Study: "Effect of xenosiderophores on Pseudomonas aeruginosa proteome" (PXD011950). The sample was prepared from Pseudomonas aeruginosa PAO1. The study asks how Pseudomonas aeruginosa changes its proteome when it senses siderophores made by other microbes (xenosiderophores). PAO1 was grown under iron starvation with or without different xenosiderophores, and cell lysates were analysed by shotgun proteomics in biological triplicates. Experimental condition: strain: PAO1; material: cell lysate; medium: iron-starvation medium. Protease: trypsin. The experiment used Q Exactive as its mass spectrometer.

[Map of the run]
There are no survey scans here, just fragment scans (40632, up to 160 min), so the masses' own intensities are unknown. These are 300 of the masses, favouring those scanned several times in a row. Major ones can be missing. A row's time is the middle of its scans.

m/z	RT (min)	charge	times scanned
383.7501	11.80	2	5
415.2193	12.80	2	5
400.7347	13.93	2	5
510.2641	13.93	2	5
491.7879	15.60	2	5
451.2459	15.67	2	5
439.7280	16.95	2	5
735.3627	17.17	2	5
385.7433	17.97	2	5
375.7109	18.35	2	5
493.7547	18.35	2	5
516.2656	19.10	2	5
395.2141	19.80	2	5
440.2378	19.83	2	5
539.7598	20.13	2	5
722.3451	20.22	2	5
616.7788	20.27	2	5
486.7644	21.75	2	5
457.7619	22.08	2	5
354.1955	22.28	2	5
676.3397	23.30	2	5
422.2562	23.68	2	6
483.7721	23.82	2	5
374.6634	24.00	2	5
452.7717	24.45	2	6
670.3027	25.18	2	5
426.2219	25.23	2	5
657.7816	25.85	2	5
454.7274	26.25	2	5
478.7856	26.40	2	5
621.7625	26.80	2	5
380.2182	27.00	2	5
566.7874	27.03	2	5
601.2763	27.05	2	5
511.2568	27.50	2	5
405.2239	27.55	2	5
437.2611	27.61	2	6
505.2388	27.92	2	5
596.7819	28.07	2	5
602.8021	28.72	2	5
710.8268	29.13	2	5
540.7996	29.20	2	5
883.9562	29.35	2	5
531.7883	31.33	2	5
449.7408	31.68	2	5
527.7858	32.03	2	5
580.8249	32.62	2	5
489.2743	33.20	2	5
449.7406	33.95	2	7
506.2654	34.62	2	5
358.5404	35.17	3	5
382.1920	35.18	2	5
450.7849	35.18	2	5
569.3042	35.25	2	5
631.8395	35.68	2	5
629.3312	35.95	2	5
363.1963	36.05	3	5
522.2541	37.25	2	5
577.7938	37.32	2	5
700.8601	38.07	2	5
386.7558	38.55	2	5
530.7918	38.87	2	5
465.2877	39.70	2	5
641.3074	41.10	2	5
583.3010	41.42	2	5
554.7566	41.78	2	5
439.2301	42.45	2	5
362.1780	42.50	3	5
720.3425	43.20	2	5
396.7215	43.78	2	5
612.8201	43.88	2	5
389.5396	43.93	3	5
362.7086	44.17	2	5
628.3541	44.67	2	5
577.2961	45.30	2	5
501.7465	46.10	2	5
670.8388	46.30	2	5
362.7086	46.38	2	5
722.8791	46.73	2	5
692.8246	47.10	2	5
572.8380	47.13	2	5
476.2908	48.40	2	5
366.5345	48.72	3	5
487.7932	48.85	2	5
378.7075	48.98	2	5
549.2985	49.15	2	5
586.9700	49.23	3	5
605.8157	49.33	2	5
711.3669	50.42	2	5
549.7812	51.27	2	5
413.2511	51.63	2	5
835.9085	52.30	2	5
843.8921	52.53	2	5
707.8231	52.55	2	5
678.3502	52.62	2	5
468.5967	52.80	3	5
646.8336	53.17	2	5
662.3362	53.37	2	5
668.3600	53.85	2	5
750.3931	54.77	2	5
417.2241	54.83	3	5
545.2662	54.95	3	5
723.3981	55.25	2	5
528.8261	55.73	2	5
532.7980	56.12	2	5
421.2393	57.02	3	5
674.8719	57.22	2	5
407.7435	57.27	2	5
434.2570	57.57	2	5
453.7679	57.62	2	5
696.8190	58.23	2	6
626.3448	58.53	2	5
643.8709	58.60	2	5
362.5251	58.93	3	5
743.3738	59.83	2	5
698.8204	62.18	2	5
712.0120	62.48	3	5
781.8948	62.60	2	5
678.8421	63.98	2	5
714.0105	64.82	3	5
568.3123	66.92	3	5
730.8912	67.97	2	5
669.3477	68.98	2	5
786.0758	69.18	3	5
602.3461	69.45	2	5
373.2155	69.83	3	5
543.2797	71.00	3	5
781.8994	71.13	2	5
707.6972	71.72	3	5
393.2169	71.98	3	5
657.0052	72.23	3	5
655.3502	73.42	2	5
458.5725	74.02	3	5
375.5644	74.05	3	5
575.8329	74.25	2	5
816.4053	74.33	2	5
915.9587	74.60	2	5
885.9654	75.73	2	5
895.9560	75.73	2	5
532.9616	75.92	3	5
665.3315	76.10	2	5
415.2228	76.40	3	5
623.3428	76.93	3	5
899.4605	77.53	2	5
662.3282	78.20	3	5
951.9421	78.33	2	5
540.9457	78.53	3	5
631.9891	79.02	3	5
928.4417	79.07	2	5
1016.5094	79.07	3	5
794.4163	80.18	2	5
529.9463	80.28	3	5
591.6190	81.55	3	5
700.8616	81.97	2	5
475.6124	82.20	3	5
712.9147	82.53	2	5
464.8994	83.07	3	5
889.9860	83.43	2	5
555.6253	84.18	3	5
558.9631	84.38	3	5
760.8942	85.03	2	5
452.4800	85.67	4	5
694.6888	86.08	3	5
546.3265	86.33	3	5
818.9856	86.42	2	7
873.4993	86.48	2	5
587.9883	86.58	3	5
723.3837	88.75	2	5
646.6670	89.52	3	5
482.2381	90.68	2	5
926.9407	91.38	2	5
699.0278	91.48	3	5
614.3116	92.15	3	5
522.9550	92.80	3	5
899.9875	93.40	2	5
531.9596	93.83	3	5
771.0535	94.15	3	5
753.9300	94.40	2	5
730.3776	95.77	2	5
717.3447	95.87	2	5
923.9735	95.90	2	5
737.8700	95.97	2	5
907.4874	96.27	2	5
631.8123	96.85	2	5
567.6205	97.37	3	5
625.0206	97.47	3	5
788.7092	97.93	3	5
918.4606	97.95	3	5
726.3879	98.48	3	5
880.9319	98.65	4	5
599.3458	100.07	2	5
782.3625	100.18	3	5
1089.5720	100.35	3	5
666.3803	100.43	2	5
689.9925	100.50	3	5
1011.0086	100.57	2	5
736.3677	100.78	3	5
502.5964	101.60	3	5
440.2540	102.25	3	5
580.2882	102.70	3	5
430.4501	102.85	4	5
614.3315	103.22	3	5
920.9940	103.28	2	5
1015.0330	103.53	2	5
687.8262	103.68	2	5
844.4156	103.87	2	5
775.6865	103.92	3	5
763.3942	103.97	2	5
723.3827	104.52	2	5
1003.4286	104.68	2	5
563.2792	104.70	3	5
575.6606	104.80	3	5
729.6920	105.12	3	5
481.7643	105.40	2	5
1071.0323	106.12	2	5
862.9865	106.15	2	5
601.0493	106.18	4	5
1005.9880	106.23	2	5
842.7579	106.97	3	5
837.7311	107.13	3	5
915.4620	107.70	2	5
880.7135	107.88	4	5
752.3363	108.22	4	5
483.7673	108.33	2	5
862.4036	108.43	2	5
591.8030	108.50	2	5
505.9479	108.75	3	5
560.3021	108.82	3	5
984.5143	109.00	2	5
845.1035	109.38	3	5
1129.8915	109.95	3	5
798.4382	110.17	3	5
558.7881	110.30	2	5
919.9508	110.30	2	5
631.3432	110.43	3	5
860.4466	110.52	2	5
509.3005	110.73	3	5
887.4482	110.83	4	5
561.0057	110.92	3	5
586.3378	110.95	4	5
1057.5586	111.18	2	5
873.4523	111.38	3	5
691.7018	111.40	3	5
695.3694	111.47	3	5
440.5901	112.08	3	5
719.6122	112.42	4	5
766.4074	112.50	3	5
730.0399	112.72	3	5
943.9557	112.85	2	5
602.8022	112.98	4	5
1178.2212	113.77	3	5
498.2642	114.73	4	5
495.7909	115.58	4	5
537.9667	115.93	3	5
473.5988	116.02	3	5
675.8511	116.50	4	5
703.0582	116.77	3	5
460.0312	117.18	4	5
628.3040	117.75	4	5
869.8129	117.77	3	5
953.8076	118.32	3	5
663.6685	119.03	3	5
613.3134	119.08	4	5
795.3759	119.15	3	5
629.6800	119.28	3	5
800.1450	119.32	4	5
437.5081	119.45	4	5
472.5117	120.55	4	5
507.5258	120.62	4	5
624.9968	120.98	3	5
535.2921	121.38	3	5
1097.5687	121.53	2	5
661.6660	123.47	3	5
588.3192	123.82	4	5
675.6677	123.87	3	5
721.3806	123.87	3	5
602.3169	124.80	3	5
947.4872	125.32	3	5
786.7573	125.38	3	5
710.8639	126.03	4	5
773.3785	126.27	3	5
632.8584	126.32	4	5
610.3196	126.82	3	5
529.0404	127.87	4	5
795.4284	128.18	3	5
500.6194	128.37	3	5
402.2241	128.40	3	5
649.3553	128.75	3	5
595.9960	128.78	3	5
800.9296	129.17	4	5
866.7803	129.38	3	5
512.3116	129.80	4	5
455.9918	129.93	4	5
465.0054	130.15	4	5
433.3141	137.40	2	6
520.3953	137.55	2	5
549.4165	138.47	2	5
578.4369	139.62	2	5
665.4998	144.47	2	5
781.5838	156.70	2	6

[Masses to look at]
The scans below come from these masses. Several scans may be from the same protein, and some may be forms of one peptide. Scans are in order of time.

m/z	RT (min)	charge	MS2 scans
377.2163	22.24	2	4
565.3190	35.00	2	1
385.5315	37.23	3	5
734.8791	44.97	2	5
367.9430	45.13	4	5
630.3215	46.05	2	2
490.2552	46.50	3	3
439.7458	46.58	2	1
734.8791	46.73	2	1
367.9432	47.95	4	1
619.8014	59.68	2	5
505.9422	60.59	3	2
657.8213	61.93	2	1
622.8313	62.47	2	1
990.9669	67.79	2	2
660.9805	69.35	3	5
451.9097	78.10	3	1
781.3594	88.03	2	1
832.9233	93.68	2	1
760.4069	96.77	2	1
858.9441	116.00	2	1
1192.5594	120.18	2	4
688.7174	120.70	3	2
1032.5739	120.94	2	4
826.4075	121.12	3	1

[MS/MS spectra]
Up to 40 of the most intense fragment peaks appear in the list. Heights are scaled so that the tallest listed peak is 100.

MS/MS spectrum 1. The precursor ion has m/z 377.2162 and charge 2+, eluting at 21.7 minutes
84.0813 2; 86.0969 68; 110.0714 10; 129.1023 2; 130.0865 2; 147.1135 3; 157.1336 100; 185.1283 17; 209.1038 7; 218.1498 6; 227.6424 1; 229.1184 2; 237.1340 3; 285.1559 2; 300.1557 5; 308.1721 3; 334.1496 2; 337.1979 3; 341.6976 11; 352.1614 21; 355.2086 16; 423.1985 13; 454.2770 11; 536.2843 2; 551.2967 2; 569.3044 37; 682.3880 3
Ranked matches:
1. ALDVHAK | high, 99%
From: Peptidoglycan-associated lipoprotein (pal, Q9I4Z4)
Assignments: {"84.08": "K-NH3 immonium", "86.10": "L/I immonium", "110.07": "H immonium", "129.10": "y1-H2O", "130.09": "y1-NH3", "147.11": "y1", "157.13": "a2", "185.13": "b2", "209.10": "internal-HA", "218.15": "y2", "227.64": "y4^2", "229.12": "internal-LD", "237.13": "internal-VH", "285.16": "y5^2", "300.16": "b3", "308.17": "internal-VHA", "337.20": "y3-H2O", "341.70": "y6^2", "352.16": "internal-DVH", "355.21": "y3", "423.20": "internal-DVHA", "454.28": "y4", "536.28": "b5", "551.30": "y5-H2O", "569.30": "y5", "682.39": "y6"}

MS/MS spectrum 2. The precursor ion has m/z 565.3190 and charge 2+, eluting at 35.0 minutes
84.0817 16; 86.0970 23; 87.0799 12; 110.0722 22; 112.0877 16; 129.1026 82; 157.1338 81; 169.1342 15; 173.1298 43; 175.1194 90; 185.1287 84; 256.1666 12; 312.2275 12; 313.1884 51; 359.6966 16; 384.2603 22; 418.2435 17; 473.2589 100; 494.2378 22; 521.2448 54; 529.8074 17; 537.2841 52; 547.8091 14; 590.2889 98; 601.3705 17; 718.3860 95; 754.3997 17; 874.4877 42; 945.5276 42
Ranked matches:
1. ALAGVKGDATAR | high, 99%
From: Probable septum site-determining protein MinC (minC, Q9HYZ7)
Assignments: {"84.08": "K-NH3 immonium", "86.10": "L/I immonium", "112.09": "R-NH3 immonium", "157.13": "a2", "175.12": "y1", "185.13": "b2", "256.17": "b3", "313.19": "b4", "359.70": "y7^2", "418.24": "y4", "473.26": "y10^2", "529.81": "y11^2", "590.29": "y6", "718.39": "y7", "874.49": "y9", "945.53": "y10"}

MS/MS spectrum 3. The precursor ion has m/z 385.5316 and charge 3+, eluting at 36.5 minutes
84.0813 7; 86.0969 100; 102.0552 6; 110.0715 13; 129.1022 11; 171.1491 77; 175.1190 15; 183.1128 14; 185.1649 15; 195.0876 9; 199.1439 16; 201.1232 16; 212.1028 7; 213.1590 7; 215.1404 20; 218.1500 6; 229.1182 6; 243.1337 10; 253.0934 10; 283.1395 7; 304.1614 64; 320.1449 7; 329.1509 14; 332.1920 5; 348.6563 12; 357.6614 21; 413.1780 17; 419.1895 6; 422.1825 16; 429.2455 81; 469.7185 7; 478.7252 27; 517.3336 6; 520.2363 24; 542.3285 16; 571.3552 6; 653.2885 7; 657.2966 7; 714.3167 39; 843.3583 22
Ranked matches:
1. VVLEGHTDER | high, 99%
From: Peptidoglycan-associated lipoprotein (pal, Q9I4Z4)
Assignments: {"86.10": "L/I immonium", "102.06": "E immonium", "110.07": "H immonium", "171.15": "a2", "175.12": "y1", "185.16": "internal-VL-CO", "195.09": "internal-GH", "199.14": "b2", "213.16": "internal-VL", "215.14": "internal-LE-CO", "243.13": "internal-LE", "304.16": "y2", "320.14": "y5-H2O^2", "329.15": "y5^2", "348.66": "y6-H2O^2", "357.66": "y6^2", "413.18": "y7-H2O^2", "419.19": "y3", "422.18": "y7^2", "469.72": "y8-H2O^2", "478.73": "y8^2", "520.24": "y4", "657.30": "y5", "714.32": "y6", "843.36": "y7"}

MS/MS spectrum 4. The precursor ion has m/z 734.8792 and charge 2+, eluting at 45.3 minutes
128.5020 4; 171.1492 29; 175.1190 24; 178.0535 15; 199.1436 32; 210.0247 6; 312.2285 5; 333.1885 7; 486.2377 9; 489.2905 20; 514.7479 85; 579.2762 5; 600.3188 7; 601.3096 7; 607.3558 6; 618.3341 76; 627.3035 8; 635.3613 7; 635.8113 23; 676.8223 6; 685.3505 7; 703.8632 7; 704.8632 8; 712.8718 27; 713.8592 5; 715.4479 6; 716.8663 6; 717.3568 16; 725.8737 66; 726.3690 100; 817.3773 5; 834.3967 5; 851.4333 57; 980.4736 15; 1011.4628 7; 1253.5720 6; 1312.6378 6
Against scan 3, the neutral mass is about 314.17 Da heavier. Shared peaks include scan 3's b2 and y1. Shifted by that mass, divided by the ion's charge: scan 3's y2 to 618.33 (y5 here), y4 to 834.40 (y7 here), y5^2 to 486.24 (y8^2 here), y6^2 to 514.75 (y9^2 here), y7^2 to 579.28 (y10^2 here).
Ranked matches:
1. VVLEGHTDERGTR | high, 99%
From: Peptidoglycan-associated lipoprotein (pal, Q9I4Z4)
Assignments: {"171.15": "a2", "175.12": "y1", "199.14": "b2", "312.23": "b3", "333.19": "y3", "486.24": "y8^2", "489.29": "y4", "514.75": "y9^2", "579.28": "y10^2", "600.32": "y5-H2O", "601.31": "y5-NH3", "607.36": "a6", "618.33": "y5", "627.30": "y11-NH3^2", "635.36": "b6", "635.81": "y11^2", "676.82": "y12-NH3^2", "685.35": "y12^2", "725.87": "precursor-H2O^2", "726.37": "precursor-NH3^2", "817.38": "y7-NH3", "834.40": "y7", "851.43": "b8", "980.47": "b9", "1011.46": "y9-NH3", "1253.57": "y11-NH3"}

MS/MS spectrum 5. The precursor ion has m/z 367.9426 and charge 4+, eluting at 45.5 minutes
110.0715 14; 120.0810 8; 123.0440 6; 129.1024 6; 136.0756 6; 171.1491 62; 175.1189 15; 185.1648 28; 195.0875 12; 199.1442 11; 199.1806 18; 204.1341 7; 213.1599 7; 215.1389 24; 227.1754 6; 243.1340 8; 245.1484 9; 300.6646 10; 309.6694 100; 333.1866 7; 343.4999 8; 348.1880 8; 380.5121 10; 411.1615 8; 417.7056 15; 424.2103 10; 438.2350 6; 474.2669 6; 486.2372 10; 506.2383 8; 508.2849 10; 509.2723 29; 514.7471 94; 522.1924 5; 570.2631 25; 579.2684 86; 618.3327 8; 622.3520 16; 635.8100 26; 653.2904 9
Same neutral mass as scan 4, at another charge and at about the same time. The peaks in common include that scan's b2, y1, y3, y5, y8^2, y9^2, y10^2 and y11^2.
Ranked matches:
1. VVLEGHTDERGTR | high, 99%
From: Peptidoglycan-associated lipoprotein (pal, Q9I4Z4)
Assignments: {"110.07": "H immonium", "171.15": "a2", "175.12": "y1", "185.16": "internal-VL-CO", "195.09": "internal-GH", "199.14": "b2", "213.16": "internal-VL", "215.14": "internal-LE-CO", "243.13": "internal-LE", "245.15": "y4^2", "300.66": "y5-H2O^2", "309.67": "y5^2", "333.19": "y3", "343.50": "y9^3", "411.16": "internal-GHTD", "417.71": "y7^2", "424.21": "y11^3", "486.24": "y8^2", "506.24": "y9-NH3^2", "514.75": "y9^2", "570.26": "y10-H2O^2", "579.27": "y10^2", "618.33": "y5", "635.81": "y11^2"}

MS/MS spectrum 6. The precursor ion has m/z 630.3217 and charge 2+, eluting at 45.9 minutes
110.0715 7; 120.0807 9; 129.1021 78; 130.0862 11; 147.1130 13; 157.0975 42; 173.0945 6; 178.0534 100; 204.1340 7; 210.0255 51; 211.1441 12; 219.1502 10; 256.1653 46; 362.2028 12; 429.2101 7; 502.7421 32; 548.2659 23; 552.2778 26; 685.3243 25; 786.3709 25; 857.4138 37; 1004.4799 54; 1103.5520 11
Ranked matches:
1. GVVFATHADSQK | high, 99%
From: Probable pyridoxamine 5'-phosphate oxidase (phzG2, Q820A5)
Assignments: {"110.07": "H immonium", "120.08": "F immonium", "129.10": "a2", "130.09": "y1-NH3", "147.11": "y1", "157.10": "b2", "256.17": "b3", "362.20": "y3", "429.21": "y8^2", "502.74": "y9^2", "548.27": "y5", "552.28": "y10^2", "685.32": "y6", "786.37": "y7", "857.41": "y8", "1004.48": "y9", "1103.55": "y10"}

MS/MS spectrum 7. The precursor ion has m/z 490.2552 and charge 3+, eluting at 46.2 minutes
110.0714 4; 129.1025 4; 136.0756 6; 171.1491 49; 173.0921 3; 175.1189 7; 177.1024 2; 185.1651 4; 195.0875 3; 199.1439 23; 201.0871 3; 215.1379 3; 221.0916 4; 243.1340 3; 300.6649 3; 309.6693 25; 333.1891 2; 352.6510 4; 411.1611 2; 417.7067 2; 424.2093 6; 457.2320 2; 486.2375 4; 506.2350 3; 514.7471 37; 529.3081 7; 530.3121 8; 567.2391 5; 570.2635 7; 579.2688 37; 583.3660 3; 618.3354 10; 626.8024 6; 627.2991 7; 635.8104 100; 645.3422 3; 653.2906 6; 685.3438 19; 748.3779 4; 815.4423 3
The same neutral mass as scan 4, at another charge. Shared peaks include that scan's y1, y3, y5, y8^2, y9^2, y10^2, y11^2 and y12^2.
Ranked matches:
1. VVLEGHTDERGTR | high, 99%
From: Peptidoglycan-associated lipoprotein (pal, Q9I4Z4)
Assignments: {"110.07": "H immonium", "171.15": "a2", "175.12": "y1", "195.09": "internal-GH", "199.14": "b2", "215.14": "internal-LE-CO", "243.13": "internal-LE", "300.66": "y5-H2O^2", "309.67": "y5^2", "333.19": "y3", "411.16": "internal-GHTD", "417.71": "y7^2", "424.21": "y11^3", "457.23": "y12^3", "486.24": "y8^2", "506.24": "y9-NH3^2", "514.75": "y9^2", "570.26": "y10-H2O^2", "579.27": "y10^2", "618.34": "y5", "626.80": "y11-H2O^2", "627.30": "y11-NH3^2", "635.81": "y11^2", "685.34": "y12^2"}

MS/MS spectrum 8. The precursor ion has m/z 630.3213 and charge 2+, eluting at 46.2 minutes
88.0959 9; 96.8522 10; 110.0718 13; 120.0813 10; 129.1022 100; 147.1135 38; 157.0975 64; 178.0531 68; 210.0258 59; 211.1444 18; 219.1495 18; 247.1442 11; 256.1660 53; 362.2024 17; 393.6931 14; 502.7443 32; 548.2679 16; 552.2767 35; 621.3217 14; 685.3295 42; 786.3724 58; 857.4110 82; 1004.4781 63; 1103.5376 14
Same precursor as scan 6 and at about the same time. Shared peaks include scan 6's y5, y6, y7, y8, y9, y9^2, y10 and y10^2.
Ranked matches:
1. GVVFATHADSQK | high, 99%
From: Probable pyridoxamine 5'-phosphate oxidase (phzG2, Q820A5)
Assignments: {"110.07": "H immonium", "120.08": "F immonium", "129.10": "a2", "147.11": "y1", "157.10": "b2", "219.15": "internal-VF-CO", "247.14": "internal-VF", "256.17": "b3", "362.20": "y3", "393.69": "y7^2", "502.74": "y9^2", "548.27": "y5", "552.28": "y10^2", "621.32": "precursor-H2O^2", "685.33": "y6", "786.37": "y7", "857.41": "y8", "1004.48": "y9", "1103.54": "y10"}

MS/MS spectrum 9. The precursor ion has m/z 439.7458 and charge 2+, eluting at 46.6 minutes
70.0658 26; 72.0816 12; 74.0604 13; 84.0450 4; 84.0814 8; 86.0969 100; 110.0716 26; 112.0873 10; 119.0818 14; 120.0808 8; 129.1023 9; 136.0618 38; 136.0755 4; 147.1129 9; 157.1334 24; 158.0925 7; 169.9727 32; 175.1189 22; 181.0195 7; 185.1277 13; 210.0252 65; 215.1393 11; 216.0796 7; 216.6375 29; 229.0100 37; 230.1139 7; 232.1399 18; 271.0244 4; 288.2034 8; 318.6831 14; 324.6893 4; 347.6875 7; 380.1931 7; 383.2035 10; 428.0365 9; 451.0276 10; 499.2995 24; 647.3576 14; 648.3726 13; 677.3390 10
Ranked matches: no confident match

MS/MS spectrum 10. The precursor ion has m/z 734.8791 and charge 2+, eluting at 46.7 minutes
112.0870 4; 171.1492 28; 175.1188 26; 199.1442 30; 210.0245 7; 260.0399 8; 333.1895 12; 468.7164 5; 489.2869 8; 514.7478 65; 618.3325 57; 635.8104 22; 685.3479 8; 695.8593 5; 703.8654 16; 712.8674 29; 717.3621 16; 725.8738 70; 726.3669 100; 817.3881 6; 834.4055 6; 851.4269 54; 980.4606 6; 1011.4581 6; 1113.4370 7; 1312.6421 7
Same neutral mass as scan 7, in a different charge state. Recurring here: scan 7's b2, y1, y3, y5, y9^2, y11^2 and y12^2.
Ranked matches:
1. VVLEGHTDERGTR | high, 99%
From: Peptidoglycan-associated lipoprotein (pal, Q9I4Z4)
Assignments: {"112.09": "R-NH3 immonium", "171.15": "a2", "175.12": "y1", "199.14": "b2", "333.19": "y3", "489.29": "y4", "514.75": "y9^2", "618.33": "y5", "635.81": "y11^2", "685.35": "y12^2", "725.87": "precursor-H2O^2", "726.37": "precursor-NH3^2", "817.39": "y7-NH3", "834.41": "y7", "851.43": "b8", "980.46": "b9", "1011.46": "y9-NH3"}

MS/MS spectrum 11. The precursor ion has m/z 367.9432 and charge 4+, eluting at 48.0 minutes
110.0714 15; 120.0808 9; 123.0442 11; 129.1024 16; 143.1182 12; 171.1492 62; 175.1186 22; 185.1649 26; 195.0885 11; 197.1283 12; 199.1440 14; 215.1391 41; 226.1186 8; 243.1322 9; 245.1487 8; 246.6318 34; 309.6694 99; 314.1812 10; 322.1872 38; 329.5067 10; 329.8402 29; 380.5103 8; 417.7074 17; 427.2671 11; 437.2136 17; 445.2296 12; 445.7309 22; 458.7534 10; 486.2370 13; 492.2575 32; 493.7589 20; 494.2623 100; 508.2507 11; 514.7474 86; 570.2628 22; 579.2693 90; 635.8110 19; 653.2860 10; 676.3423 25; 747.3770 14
The same neutral mass as scan 10, at another charge. The peaks in common include scan 10's b2, y1, y9^2 and y11^2.
Ranked matches:
1. VVLEGHTDERGTR | high, 99%
From: Peptidoglycan-associated lipoprotein (pal, Q9I4Z4)
Assignments: {"110.07": "H immonium", "171.15": "a2", "175.12": "y1", "195.09": "internal-GH", "199.14": "b2", "215.14": "internal-LE-CO", "243.13": "internal-LE", "245.15": "y4^2", "309.67": "y5^2", "417.71": "y7^2", "437.21": "internal-LEGH", "486.24": "y8^2", "514.75": "y9^2", "570.26": "y10-H2O^2", "579.27": "y10^2", "635.81": "y11^2", "676.34": "y12-H2O^2"}

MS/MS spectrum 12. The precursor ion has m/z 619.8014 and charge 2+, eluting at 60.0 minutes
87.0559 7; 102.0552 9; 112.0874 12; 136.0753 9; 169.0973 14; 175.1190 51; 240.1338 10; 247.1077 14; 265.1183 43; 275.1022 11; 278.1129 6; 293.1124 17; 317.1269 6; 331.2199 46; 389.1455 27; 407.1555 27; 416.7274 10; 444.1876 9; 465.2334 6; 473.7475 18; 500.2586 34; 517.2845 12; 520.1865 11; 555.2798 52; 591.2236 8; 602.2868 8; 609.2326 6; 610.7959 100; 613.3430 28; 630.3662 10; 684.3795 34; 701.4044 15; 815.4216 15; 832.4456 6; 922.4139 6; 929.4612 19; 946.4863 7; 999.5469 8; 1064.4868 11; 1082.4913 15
Ranked matches:
1. EYNMALGERR | high, 99%
From: Peptidoglycan-associated lipoprotein (pal, Q9I4Z4)
Assignments: {"87.06": "N immonium", "102.06": "a1", "112.09": "R-NH3 immonium", "136.08": "Y immonium", "175.12": "y1", "265.12": "a2", "275.10": "b2-H2O", "278.11": "internal-YN", "293.11": "b2", "317.13": "internal-NMA", "331.22": "y2", "389.15": "b3-H2O", "407.16": "b3", "416.73": "y7^2", "465.23": "y8-NH3^2", "473.75": "y8^2", "500.26": "y4-NH3", "517.28": "y4", "520.19": "b4-H2O", "555.28": "y9^2", "591.22": "b5-H2O", "609.23": "b5", "610.80": "precursor-H2O^2", "613.34": "y5-NH3", "630.37": "y5", "684.38": "y6-NH3", "701.40": "y6", "815.42": "y7-NH3", "832.45": "y7", "929.46": "y8-NH3", "946.49": "y8", "1064.49": "b9"}

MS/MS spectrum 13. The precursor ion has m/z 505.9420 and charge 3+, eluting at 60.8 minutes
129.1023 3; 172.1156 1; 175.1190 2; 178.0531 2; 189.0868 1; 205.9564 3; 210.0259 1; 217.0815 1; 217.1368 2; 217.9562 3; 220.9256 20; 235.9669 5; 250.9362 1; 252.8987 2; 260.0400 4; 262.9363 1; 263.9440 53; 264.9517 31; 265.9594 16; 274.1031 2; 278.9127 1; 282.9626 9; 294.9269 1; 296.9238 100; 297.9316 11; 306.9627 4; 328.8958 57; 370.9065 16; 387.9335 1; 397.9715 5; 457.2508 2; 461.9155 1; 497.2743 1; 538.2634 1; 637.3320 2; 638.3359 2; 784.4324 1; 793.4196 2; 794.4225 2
Ranked matches: unassigned

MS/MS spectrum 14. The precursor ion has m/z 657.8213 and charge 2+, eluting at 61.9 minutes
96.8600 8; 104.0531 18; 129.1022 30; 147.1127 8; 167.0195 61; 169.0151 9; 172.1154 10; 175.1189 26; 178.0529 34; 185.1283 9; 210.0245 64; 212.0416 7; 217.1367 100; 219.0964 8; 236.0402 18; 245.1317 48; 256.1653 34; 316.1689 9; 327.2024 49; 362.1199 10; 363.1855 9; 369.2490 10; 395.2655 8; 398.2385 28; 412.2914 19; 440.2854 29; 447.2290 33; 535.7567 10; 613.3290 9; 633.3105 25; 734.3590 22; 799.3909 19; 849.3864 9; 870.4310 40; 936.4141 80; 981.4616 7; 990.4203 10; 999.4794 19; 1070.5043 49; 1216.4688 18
Ranked matches:
1. MLAEAADHLSEK | high, 99%
From: Ribosomal protein uL3 glutamine methyltransferase (prmB, Q9I347)
Assignments: {"104.05": "M immonium", "129.10": "y1-H2O", "147.11": "y1", "217.14": "a2", "245.13": "b2", "316.17": "b3", "363.19": "y3", "535.76": "y10^2", "613.33": "y5", "799.39": "y7", "870.43": "y8", "981.46": "y9-H2O", "999.48": "y9", "1070.50": "y10"}

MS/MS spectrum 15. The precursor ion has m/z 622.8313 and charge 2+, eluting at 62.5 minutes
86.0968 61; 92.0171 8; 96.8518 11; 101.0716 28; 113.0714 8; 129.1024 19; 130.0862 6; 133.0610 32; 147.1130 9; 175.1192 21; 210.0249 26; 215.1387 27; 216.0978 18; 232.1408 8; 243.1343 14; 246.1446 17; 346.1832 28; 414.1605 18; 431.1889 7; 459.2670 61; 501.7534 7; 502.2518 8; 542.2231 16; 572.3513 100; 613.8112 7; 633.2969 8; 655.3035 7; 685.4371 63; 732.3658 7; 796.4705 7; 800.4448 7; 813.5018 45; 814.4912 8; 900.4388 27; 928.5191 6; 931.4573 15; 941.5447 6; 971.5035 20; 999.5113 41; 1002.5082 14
Ranked matches:
1. ESSQQIILNGR | high, 99%
From: Probable pyridoxamine 5'-phosphate oxidase (phzG2, Q820A5)
Assignments: {"86.10": "L/I immonium", "101.07": "Q immonium", "175.12": "y1", "216.10": "internal-SQ", "232.14": "y2", "346.18": "y3", "414.16": "b4-H2O", "431.19": "internal-SSQQ", "459.27": "y4", "542.22": "b5-H2O", "572.35": "y5", "655.30": "b6-H2O", "685.44": "y6", "796.47": "y7-NH3", "813.50": "y7", "941.54": "y8"}

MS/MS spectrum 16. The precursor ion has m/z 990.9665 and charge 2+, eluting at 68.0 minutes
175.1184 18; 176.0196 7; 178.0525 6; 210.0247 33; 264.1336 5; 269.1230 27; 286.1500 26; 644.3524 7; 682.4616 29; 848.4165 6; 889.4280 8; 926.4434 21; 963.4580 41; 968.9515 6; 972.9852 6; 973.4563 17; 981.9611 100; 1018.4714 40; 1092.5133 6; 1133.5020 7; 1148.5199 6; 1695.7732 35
Ranked matches:
1. ERPVATGHDEQSWAQNR | fairly high, 90%
From: Peptidoglycan-associated lipoprotein (pal, Q9I4Z4)
Assignments: {"175.12": "y1", "269.12": "b2-NH3", "286.15": "b2", "889.43": "y7", "926.44": "y16^2", "963.46": "b9", "981.96": "precursor-H2O^2", "1018.47": "y8", "1092.51": "b10", "1133.50": "y9", "1695.77": "y15"}

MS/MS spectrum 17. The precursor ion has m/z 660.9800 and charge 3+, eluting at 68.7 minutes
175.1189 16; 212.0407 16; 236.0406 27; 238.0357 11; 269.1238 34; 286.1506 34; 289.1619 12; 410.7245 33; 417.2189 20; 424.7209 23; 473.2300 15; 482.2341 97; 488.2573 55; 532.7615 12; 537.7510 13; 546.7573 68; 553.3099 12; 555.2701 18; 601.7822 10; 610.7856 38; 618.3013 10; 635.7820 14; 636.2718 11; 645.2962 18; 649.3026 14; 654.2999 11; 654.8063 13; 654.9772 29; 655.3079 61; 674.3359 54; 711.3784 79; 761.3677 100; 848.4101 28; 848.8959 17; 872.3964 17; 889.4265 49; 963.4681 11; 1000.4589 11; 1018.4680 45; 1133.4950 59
Same neutral mass as scan 16, in a different charge state. The peaks in common include that scan's b2, b9, y1, y7, y8 and y9.
Ranked matches:
1. ERPVATGHDEQSWAQNR | high, 99%
From: Peptidoglycan-associated lipoprotein (pal, Q9I4Z4)
Assignments: {"175.12": "y1", "269.12": "b2-NH3", "286.15": "b2", "289.16": "y2", "417.22": "y3", "424.72": "b8^2", "473.23": "b9-H2O^2", "482.23": "b9^2", "488.26": "y4", "537.75": "b10-H2O^2", "546.76": "b10^2", "553.31": "b5", "601.78": "b11-H2O^2", "610.79": "b11^2", "635.78": "y10^2", "645.30": "b12-H2O^2", "654.30": "b12^2", "654.81": "b12^2+i", "654.98": "precursor-H2O^3", "655.31": "precursor-NH3^3", "674.34": "y5", "711.38": "b7", "761.37": "y6", "872.40": "y7-NH3", "889.43": "y7", "963.47": "b9", "1000.46": "y8-H2O", "1018.47": "y8", "1133.50": "y9"}

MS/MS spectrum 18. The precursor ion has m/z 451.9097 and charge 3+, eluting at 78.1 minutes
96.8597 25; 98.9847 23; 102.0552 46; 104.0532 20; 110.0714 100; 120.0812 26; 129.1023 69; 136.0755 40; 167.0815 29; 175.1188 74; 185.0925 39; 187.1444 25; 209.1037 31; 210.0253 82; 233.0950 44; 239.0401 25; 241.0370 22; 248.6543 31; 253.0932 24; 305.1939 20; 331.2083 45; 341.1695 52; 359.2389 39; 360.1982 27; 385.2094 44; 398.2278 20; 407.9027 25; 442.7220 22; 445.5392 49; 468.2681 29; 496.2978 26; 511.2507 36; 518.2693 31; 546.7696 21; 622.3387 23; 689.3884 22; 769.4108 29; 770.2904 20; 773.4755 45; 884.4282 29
Ranked matches:
1. QSETLADIHALR | fairly high, 90%
From: Probable pyridoxamine 5'-phosphate oxidase (phzG2, Q820A5)
Assignments: {"102.06": "E immonium", "110.07": "H immonium", "175.12": "y1", "248.65": "y4^2", "305.19": "y5^2", "359.24": "y3", "398.23": "y7^2", "496.30": "y4"}
Probably co-isolated: EMAHDFGPHGVR [z=3] - y3 331.21, y4 468.27, y6 622.34, y7 769.41

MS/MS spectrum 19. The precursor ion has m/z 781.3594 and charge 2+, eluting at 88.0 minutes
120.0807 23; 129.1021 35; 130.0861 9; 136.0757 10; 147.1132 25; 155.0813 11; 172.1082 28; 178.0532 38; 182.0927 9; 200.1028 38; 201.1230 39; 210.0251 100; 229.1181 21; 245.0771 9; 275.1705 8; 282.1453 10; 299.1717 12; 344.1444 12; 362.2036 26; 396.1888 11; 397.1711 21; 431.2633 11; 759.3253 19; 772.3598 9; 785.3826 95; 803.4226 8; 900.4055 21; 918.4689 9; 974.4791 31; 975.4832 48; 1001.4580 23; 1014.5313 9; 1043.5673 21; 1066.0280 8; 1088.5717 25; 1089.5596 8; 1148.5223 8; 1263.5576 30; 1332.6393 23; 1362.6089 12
Ranked matches:
1. QAVDFTDPYYTNK | high, 99%
From: Amino acid (Lysine/arginine/ornithine/histidine/octopine) ABC transporter periplasmic binding protein (PA5153, Q9HU31)
Assignments: {"120.08": "F immonium", "129.10": "y1-H2O", "130.09": "y1-NH3", "136.08": "Y immonium", "147.11": "y1", "172.11": "a2", "182.09": "b2-H2O", "200.10": "b2", "282.15": "b3-NH3", "299.17": "b3", "362.20": "y3", "396.19": "b4-H2O", "397.17": "b4-NH3", "759.33": "b7-H2O", "772.36": "precursor-H2O^2", "785.38": "y6", "900.41": "y7", "1001.46": "y8", "1148.52": "y9", "1263.56": "y10", "1362.61": "y11"}

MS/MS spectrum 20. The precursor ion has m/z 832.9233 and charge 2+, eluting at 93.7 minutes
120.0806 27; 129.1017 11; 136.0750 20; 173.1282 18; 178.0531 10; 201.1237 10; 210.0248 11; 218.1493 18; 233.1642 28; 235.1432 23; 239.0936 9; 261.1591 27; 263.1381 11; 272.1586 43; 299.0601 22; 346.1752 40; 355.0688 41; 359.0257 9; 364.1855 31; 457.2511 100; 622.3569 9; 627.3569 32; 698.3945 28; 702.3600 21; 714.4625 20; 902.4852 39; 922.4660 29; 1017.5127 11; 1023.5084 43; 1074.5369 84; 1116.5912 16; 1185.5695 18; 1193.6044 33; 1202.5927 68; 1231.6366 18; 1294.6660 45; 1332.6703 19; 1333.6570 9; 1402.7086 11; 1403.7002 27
Ranked matches:
1. VYTVQGDGFAGLPGQR | high, 99%
From: Ribosomal protein uL3 glutamine methyltransferase (prmB, Q9I347)
Assignments: {"120.08": "F immonium", "136.08": "Y immonium", "173.13": "internal-TV-CO", "201.12": "internal-TV", "235.14": "a2", "263.14": "b2", "346.18": "b3-H2O", "364.19": "b3", "457.25": "y4", "627.36": "y6", "698.39": "y7", "902.49": "y9", "1017.51": "y10", "1074.54": "y11", "1185.57": "y12-NH3", "1202.59": "y12", "1402.71": "y14"}

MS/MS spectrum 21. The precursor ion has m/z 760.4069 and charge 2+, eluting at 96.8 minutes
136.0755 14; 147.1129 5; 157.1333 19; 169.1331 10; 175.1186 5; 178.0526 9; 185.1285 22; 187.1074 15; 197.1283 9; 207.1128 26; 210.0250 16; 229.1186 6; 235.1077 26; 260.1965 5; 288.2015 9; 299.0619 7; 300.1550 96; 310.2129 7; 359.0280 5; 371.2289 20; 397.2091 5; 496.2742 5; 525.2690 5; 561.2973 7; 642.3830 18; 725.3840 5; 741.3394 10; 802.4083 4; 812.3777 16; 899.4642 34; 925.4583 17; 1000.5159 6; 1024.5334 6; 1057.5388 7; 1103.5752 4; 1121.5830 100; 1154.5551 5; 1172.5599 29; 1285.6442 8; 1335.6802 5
Ranked matches:
1. ALDVPVLASEQYSK | high, 99%
From: Isochorismatase-like domain-containing protein (PA3846, Q9HXG0)
Assignments: {"136.08": "Y immonium", "147.11": "y1", "157.13": "a2", "169.13": "internal-VP-CO", "185.13": "b2", "197.13": "internal-VP", "229.12": "internal-LD", "300.16": "b3", "310.21": "internal-PVL", "371.23": "internal-VLAS", "397.21": "y3", "496.27": "b5", "525.27": "y4", "561.30": "y10^2", "741.34": "y6", "812.38": "y7", "925.46": "y8", "1024.53": "y9", "1103.58": "y10-H2O", "1121.58": "y10", "1335.68": "y12"}

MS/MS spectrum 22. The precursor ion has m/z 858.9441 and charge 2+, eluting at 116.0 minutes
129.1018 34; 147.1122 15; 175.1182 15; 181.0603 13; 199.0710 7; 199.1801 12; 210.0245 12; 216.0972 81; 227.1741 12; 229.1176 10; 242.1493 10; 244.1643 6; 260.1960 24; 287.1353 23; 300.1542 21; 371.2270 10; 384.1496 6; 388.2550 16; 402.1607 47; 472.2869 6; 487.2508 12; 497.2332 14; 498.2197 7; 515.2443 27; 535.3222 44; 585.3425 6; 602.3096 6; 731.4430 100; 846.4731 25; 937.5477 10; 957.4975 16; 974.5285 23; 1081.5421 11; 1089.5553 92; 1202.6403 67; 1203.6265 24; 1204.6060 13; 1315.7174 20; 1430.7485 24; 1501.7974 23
Ranked matches:
1. SQADLLDQDPVFQLK | high, 99%
From: Probable septum site-determining protein MinC (minC, Q9HYZ7)
Assignments: {"129.10": "y1-H2O", "147.11": "y1", "199.07": "b2-NH3", "199.18": "internal-LL-CO", "216.10": "b2", "227.17": "internal-LL", "229.12": "internal-DL", "242.15": "internal-QL", "260.20": "y2", "287.14": "b3", "300.15": "internal-ADL", "371.23": "y3-NH3", "384.15": "b4-H2O", "388.26": "y3", "402.16": "b4", "487.25": "a5", "497.23": "b5-H2O", "498.22": "b5-NH3", "515.24": "b5", "535.32": "y4", "731.44": "y6", "846.47": "y7", "957.50": "y8-NH3", "974.53": "y8", "1089.56": "y9", "1202.64": "y10", "1315.72": "y11", "1430.75": "y12", "1501.80": "y13"}

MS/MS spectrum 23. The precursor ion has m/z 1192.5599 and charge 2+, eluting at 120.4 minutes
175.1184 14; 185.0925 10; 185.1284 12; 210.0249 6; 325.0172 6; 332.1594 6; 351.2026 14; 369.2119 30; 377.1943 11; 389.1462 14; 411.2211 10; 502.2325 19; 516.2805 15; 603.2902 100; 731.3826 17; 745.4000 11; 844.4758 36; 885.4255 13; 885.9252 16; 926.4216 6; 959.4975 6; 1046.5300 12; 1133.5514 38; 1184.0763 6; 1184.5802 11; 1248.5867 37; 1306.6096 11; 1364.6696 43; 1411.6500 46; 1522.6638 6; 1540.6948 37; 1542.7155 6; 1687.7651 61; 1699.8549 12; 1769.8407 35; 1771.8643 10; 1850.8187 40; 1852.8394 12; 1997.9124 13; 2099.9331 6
Ranked matches:
1. AITTFYFEYDSSDLKPEAMR | high, 99%
From: Peptidoglycan-associated lipoprotein (pal, Q9I4Z4)
Assignments: {"175.12": "y1", "185.13": "b2", "369.21": "b4-H2O", "377.19": "y3", "516.28": "b5-H2O", "603.29": "y5", "731.38": "y6", "844.48": "y7", "959.50": "y8", "1046.53": "y9", "1133.55": "y10", "1248.59": "y11", "1411.65": "y12", "1540.69": "y13", "1687.77": "y14", "1850.82": "y15", "1997.91": "y16"}

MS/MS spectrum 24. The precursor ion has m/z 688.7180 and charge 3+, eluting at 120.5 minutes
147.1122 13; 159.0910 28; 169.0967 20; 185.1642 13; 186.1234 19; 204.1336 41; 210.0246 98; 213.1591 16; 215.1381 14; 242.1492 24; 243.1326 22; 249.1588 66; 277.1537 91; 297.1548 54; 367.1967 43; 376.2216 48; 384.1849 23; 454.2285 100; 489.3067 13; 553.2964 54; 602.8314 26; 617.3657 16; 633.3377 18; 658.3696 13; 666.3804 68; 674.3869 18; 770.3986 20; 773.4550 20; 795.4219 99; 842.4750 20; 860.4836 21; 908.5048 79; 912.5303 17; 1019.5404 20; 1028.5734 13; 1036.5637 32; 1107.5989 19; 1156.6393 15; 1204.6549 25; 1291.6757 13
Ranked matches:
1. YLVLQGVSPAQLELVSYGK | high, 99%
From: Peptidoglycan-associated lipoprotein (pal, Q9I4Z4)
Assignments: {"147.11": "y1", "169.10": "internal-PA", "185.16": "internal-LV-CO", "186.12": "y2-H2O", "204.13": "y2", "213.16": "internal-LV", "215.14": "internal-LE-CO", "242.15": "internal-LQ", "243.13": "internal-LE", "249.16": "a2", "277.15": "b2", "297.15": "internal-PAQ", "367.20": "y3", "376.22": "b3", "384.18": "internal-SPAQ", "454.23": "y4", "489.31": "b4", "553.30": "y5", "602.83": "y11^2", "617.37": "b5", "666.38": "y6", "674.39": "b6", "773.46": "b7", "795.42": "y7", "842.48": "b8-H2O", "860.48": "b8", "908.50": "y8", "1019.54": "y9-NH3", "1028.57": "b10", "1036.56": "y9", "1107.60": "y10", "1156.64": "b11", "1204.65": "y11", "1291.68": "y12"}

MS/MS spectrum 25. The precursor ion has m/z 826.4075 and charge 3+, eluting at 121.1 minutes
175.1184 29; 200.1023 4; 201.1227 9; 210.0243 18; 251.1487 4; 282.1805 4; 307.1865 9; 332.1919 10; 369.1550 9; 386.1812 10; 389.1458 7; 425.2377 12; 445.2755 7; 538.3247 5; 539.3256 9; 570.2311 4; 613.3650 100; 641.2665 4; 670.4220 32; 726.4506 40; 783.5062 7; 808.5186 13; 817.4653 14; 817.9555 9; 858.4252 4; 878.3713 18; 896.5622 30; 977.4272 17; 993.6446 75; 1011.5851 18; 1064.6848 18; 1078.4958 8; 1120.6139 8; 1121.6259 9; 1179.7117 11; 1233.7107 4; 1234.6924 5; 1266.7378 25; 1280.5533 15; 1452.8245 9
Ranked matches:
1. MKTEC[+57.0215]EVVTSDWDGIIPALNAK | fairly high, 90%
From: Amino acid (Lysine/arginine/ornithine/histidine/octopine) ABC transporter periplasmic binding protein (PA5153, Q9HU31)
Assignments: {"201.12": "y2-NH3", "282.18": "internal-IPA", "307.19": "y6^2", "332.19": "y3", "389.15": "internal-C[+57.0215]EV", "445.28": "y4", "613.37": "y6", "726.45": "y7", "878.37": "b7", "896.56": "y9", "1011.59": "y10", "1078.50": "b9", "1280.55": "b11"}

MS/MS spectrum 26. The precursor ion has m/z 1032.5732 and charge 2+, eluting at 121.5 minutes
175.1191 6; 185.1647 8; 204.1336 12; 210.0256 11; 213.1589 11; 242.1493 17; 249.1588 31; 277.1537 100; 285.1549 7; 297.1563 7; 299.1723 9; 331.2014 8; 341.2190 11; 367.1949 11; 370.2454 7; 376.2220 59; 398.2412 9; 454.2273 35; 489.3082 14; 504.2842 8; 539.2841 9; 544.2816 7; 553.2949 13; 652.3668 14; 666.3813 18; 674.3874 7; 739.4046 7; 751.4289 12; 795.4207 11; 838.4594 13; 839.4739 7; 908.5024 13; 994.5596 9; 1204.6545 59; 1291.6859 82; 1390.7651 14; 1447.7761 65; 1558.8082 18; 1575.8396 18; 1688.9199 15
Same neutral mass as scan 24, at another charge. Shared peaks include that scan's y3, y4, y5, y6, y7, y8, y11 and y12.
Ranked matches:
1. YLVLQGVSPAQLELVSYGK | high, 99%
From: Peptidoglycan-associated lipoprotein (pal, Q9I4Z4)
Assignments: {"185.16": "internal-LV-CO", "204.13": "y2", "213.16": "internal-LV", "242.15": "internal-LQ", "249.16": "a2", "277.15": "b2", "285.15": "internal-QGV", "297.16": "internal-PAQ", "299.17": "internal-LQG", "341.22": "internal-VLQ", "367.19": "y3", "376.22": "b3", "398.24": "internal-VLQG", "454.23": "y4", "489.31": "b4", "539.28": "internal-PAQLE", "553.29": "y5", "652.37": "internal-PAQLEL", "666.38": "y6", "674.39": "b6", "795.42": "y7", "908.50": "y8", "1204.65": "y11", "1291.69": "y12", "1390.77": "y13", "1447.78": "y14", "1558.81": "y15-NH3", "1575.84": "y15", "1688.92": "y16"}

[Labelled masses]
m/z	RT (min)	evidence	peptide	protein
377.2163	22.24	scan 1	ALDVHAK	pal
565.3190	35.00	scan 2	ALAGVKGDATAR	minC
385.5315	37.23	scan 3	VVLEGHTDER	pal
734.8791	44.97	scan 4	VVLEGHTDERGTR	pal
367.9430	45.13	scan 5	VVLEGHTDERGTR	pal
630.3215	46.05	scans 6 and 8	GVVFATHADSQK	phzG2
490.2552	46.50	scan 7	VVLEGHTDERGTR	pal
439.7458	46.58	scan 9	unlabelled	-
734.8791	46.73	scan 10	VVLEGHTDERGTR	pal
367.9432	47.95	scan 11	VVLEGHTDERGTR	pal
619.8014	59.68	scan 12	EYNMALGERR	pal
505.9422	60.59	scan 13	unlabelled	-
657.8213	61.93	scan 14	MLAEAADHLSEK	prmB
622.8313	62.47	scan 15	ESSQQIILNGR	phzG2
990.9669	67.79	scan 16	ERPVATGHDEQSWAQNR	pal
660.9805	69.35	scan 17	ERPVATGHDEQSWAQNR	pal
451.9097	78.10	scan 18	QSETLADIHALR	phzG2
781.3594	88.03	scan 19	QAVDFTDPYYTNK	Amino acid (Lysine/arginine/ornithine/histidine/octopine) ABC transporter periplasmic binding protein (Q9HU31)
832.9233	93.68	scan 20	VYTVQGDGFAGLPGQR	prmB
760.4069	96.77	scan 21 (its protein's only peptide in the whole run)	ALDVPVLASEQYSK	Isochorismatase-like domain-containing protein (Q9HXG0) (rests on one peptide)
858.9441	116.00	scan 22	SQADLLDQDPVFQLK	minC
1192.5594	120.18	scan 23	AITTFYFEYDSSDLKPEAMR	pal
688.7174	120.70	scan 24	YLVLQGVSPAQLELVSYGK	pal
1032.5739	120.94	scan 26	YLVLQGVSPAQLELVSYGK	pal
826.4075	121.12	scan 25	MKTEC[+57.0215]EVVTSDWDGIIPALNAK	Amino acid (Lysine/arginine/ornithine/histidine/octopine) ABC transporter periplasmic binding protein (Q9HU31)

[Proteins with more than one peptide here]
- Scans 1, 3, 4, 5, 7, 10, 11, 12, 16, 17, 23, 24 and 26: 7 peptides of Peptidoglycan-associated lipoprotein (pal, Q9I4Z4). These scans cover residues 63-89, 98-120 and 127-162 of its 168 residues.
- Scans 2 and 22: 2 peptides of Probable septum site-determining protein MinC (minC, Q9HYZ7). These scans cover residues 2-16 and 205-216 of its 263 residues.
- Scans 6, 8, 15 and 18: 3 peptides of Probable pyridoxamine 5'-phosphate oxidase (phzG2, Q820A5). These scans cover residues 77-88, 106-116 and 145-156 of its 215 residues.
- Scans 14 and 20: 2 peptides of Ribosomal protein uL3 glutamine methyltransferase (prmB, Q9I347). These scans cover residues 178-193 and 237-248 of its 304 residues.
- Scans 19 and 25: 2 peptides of Amino acid (Lysine/arginine/ornithine/histidine/octopine) ABC transporter periplasmic binding protein (PA5153, Q9HU31). These scans cover residues 62-83 and 100-112 of its 250 residues.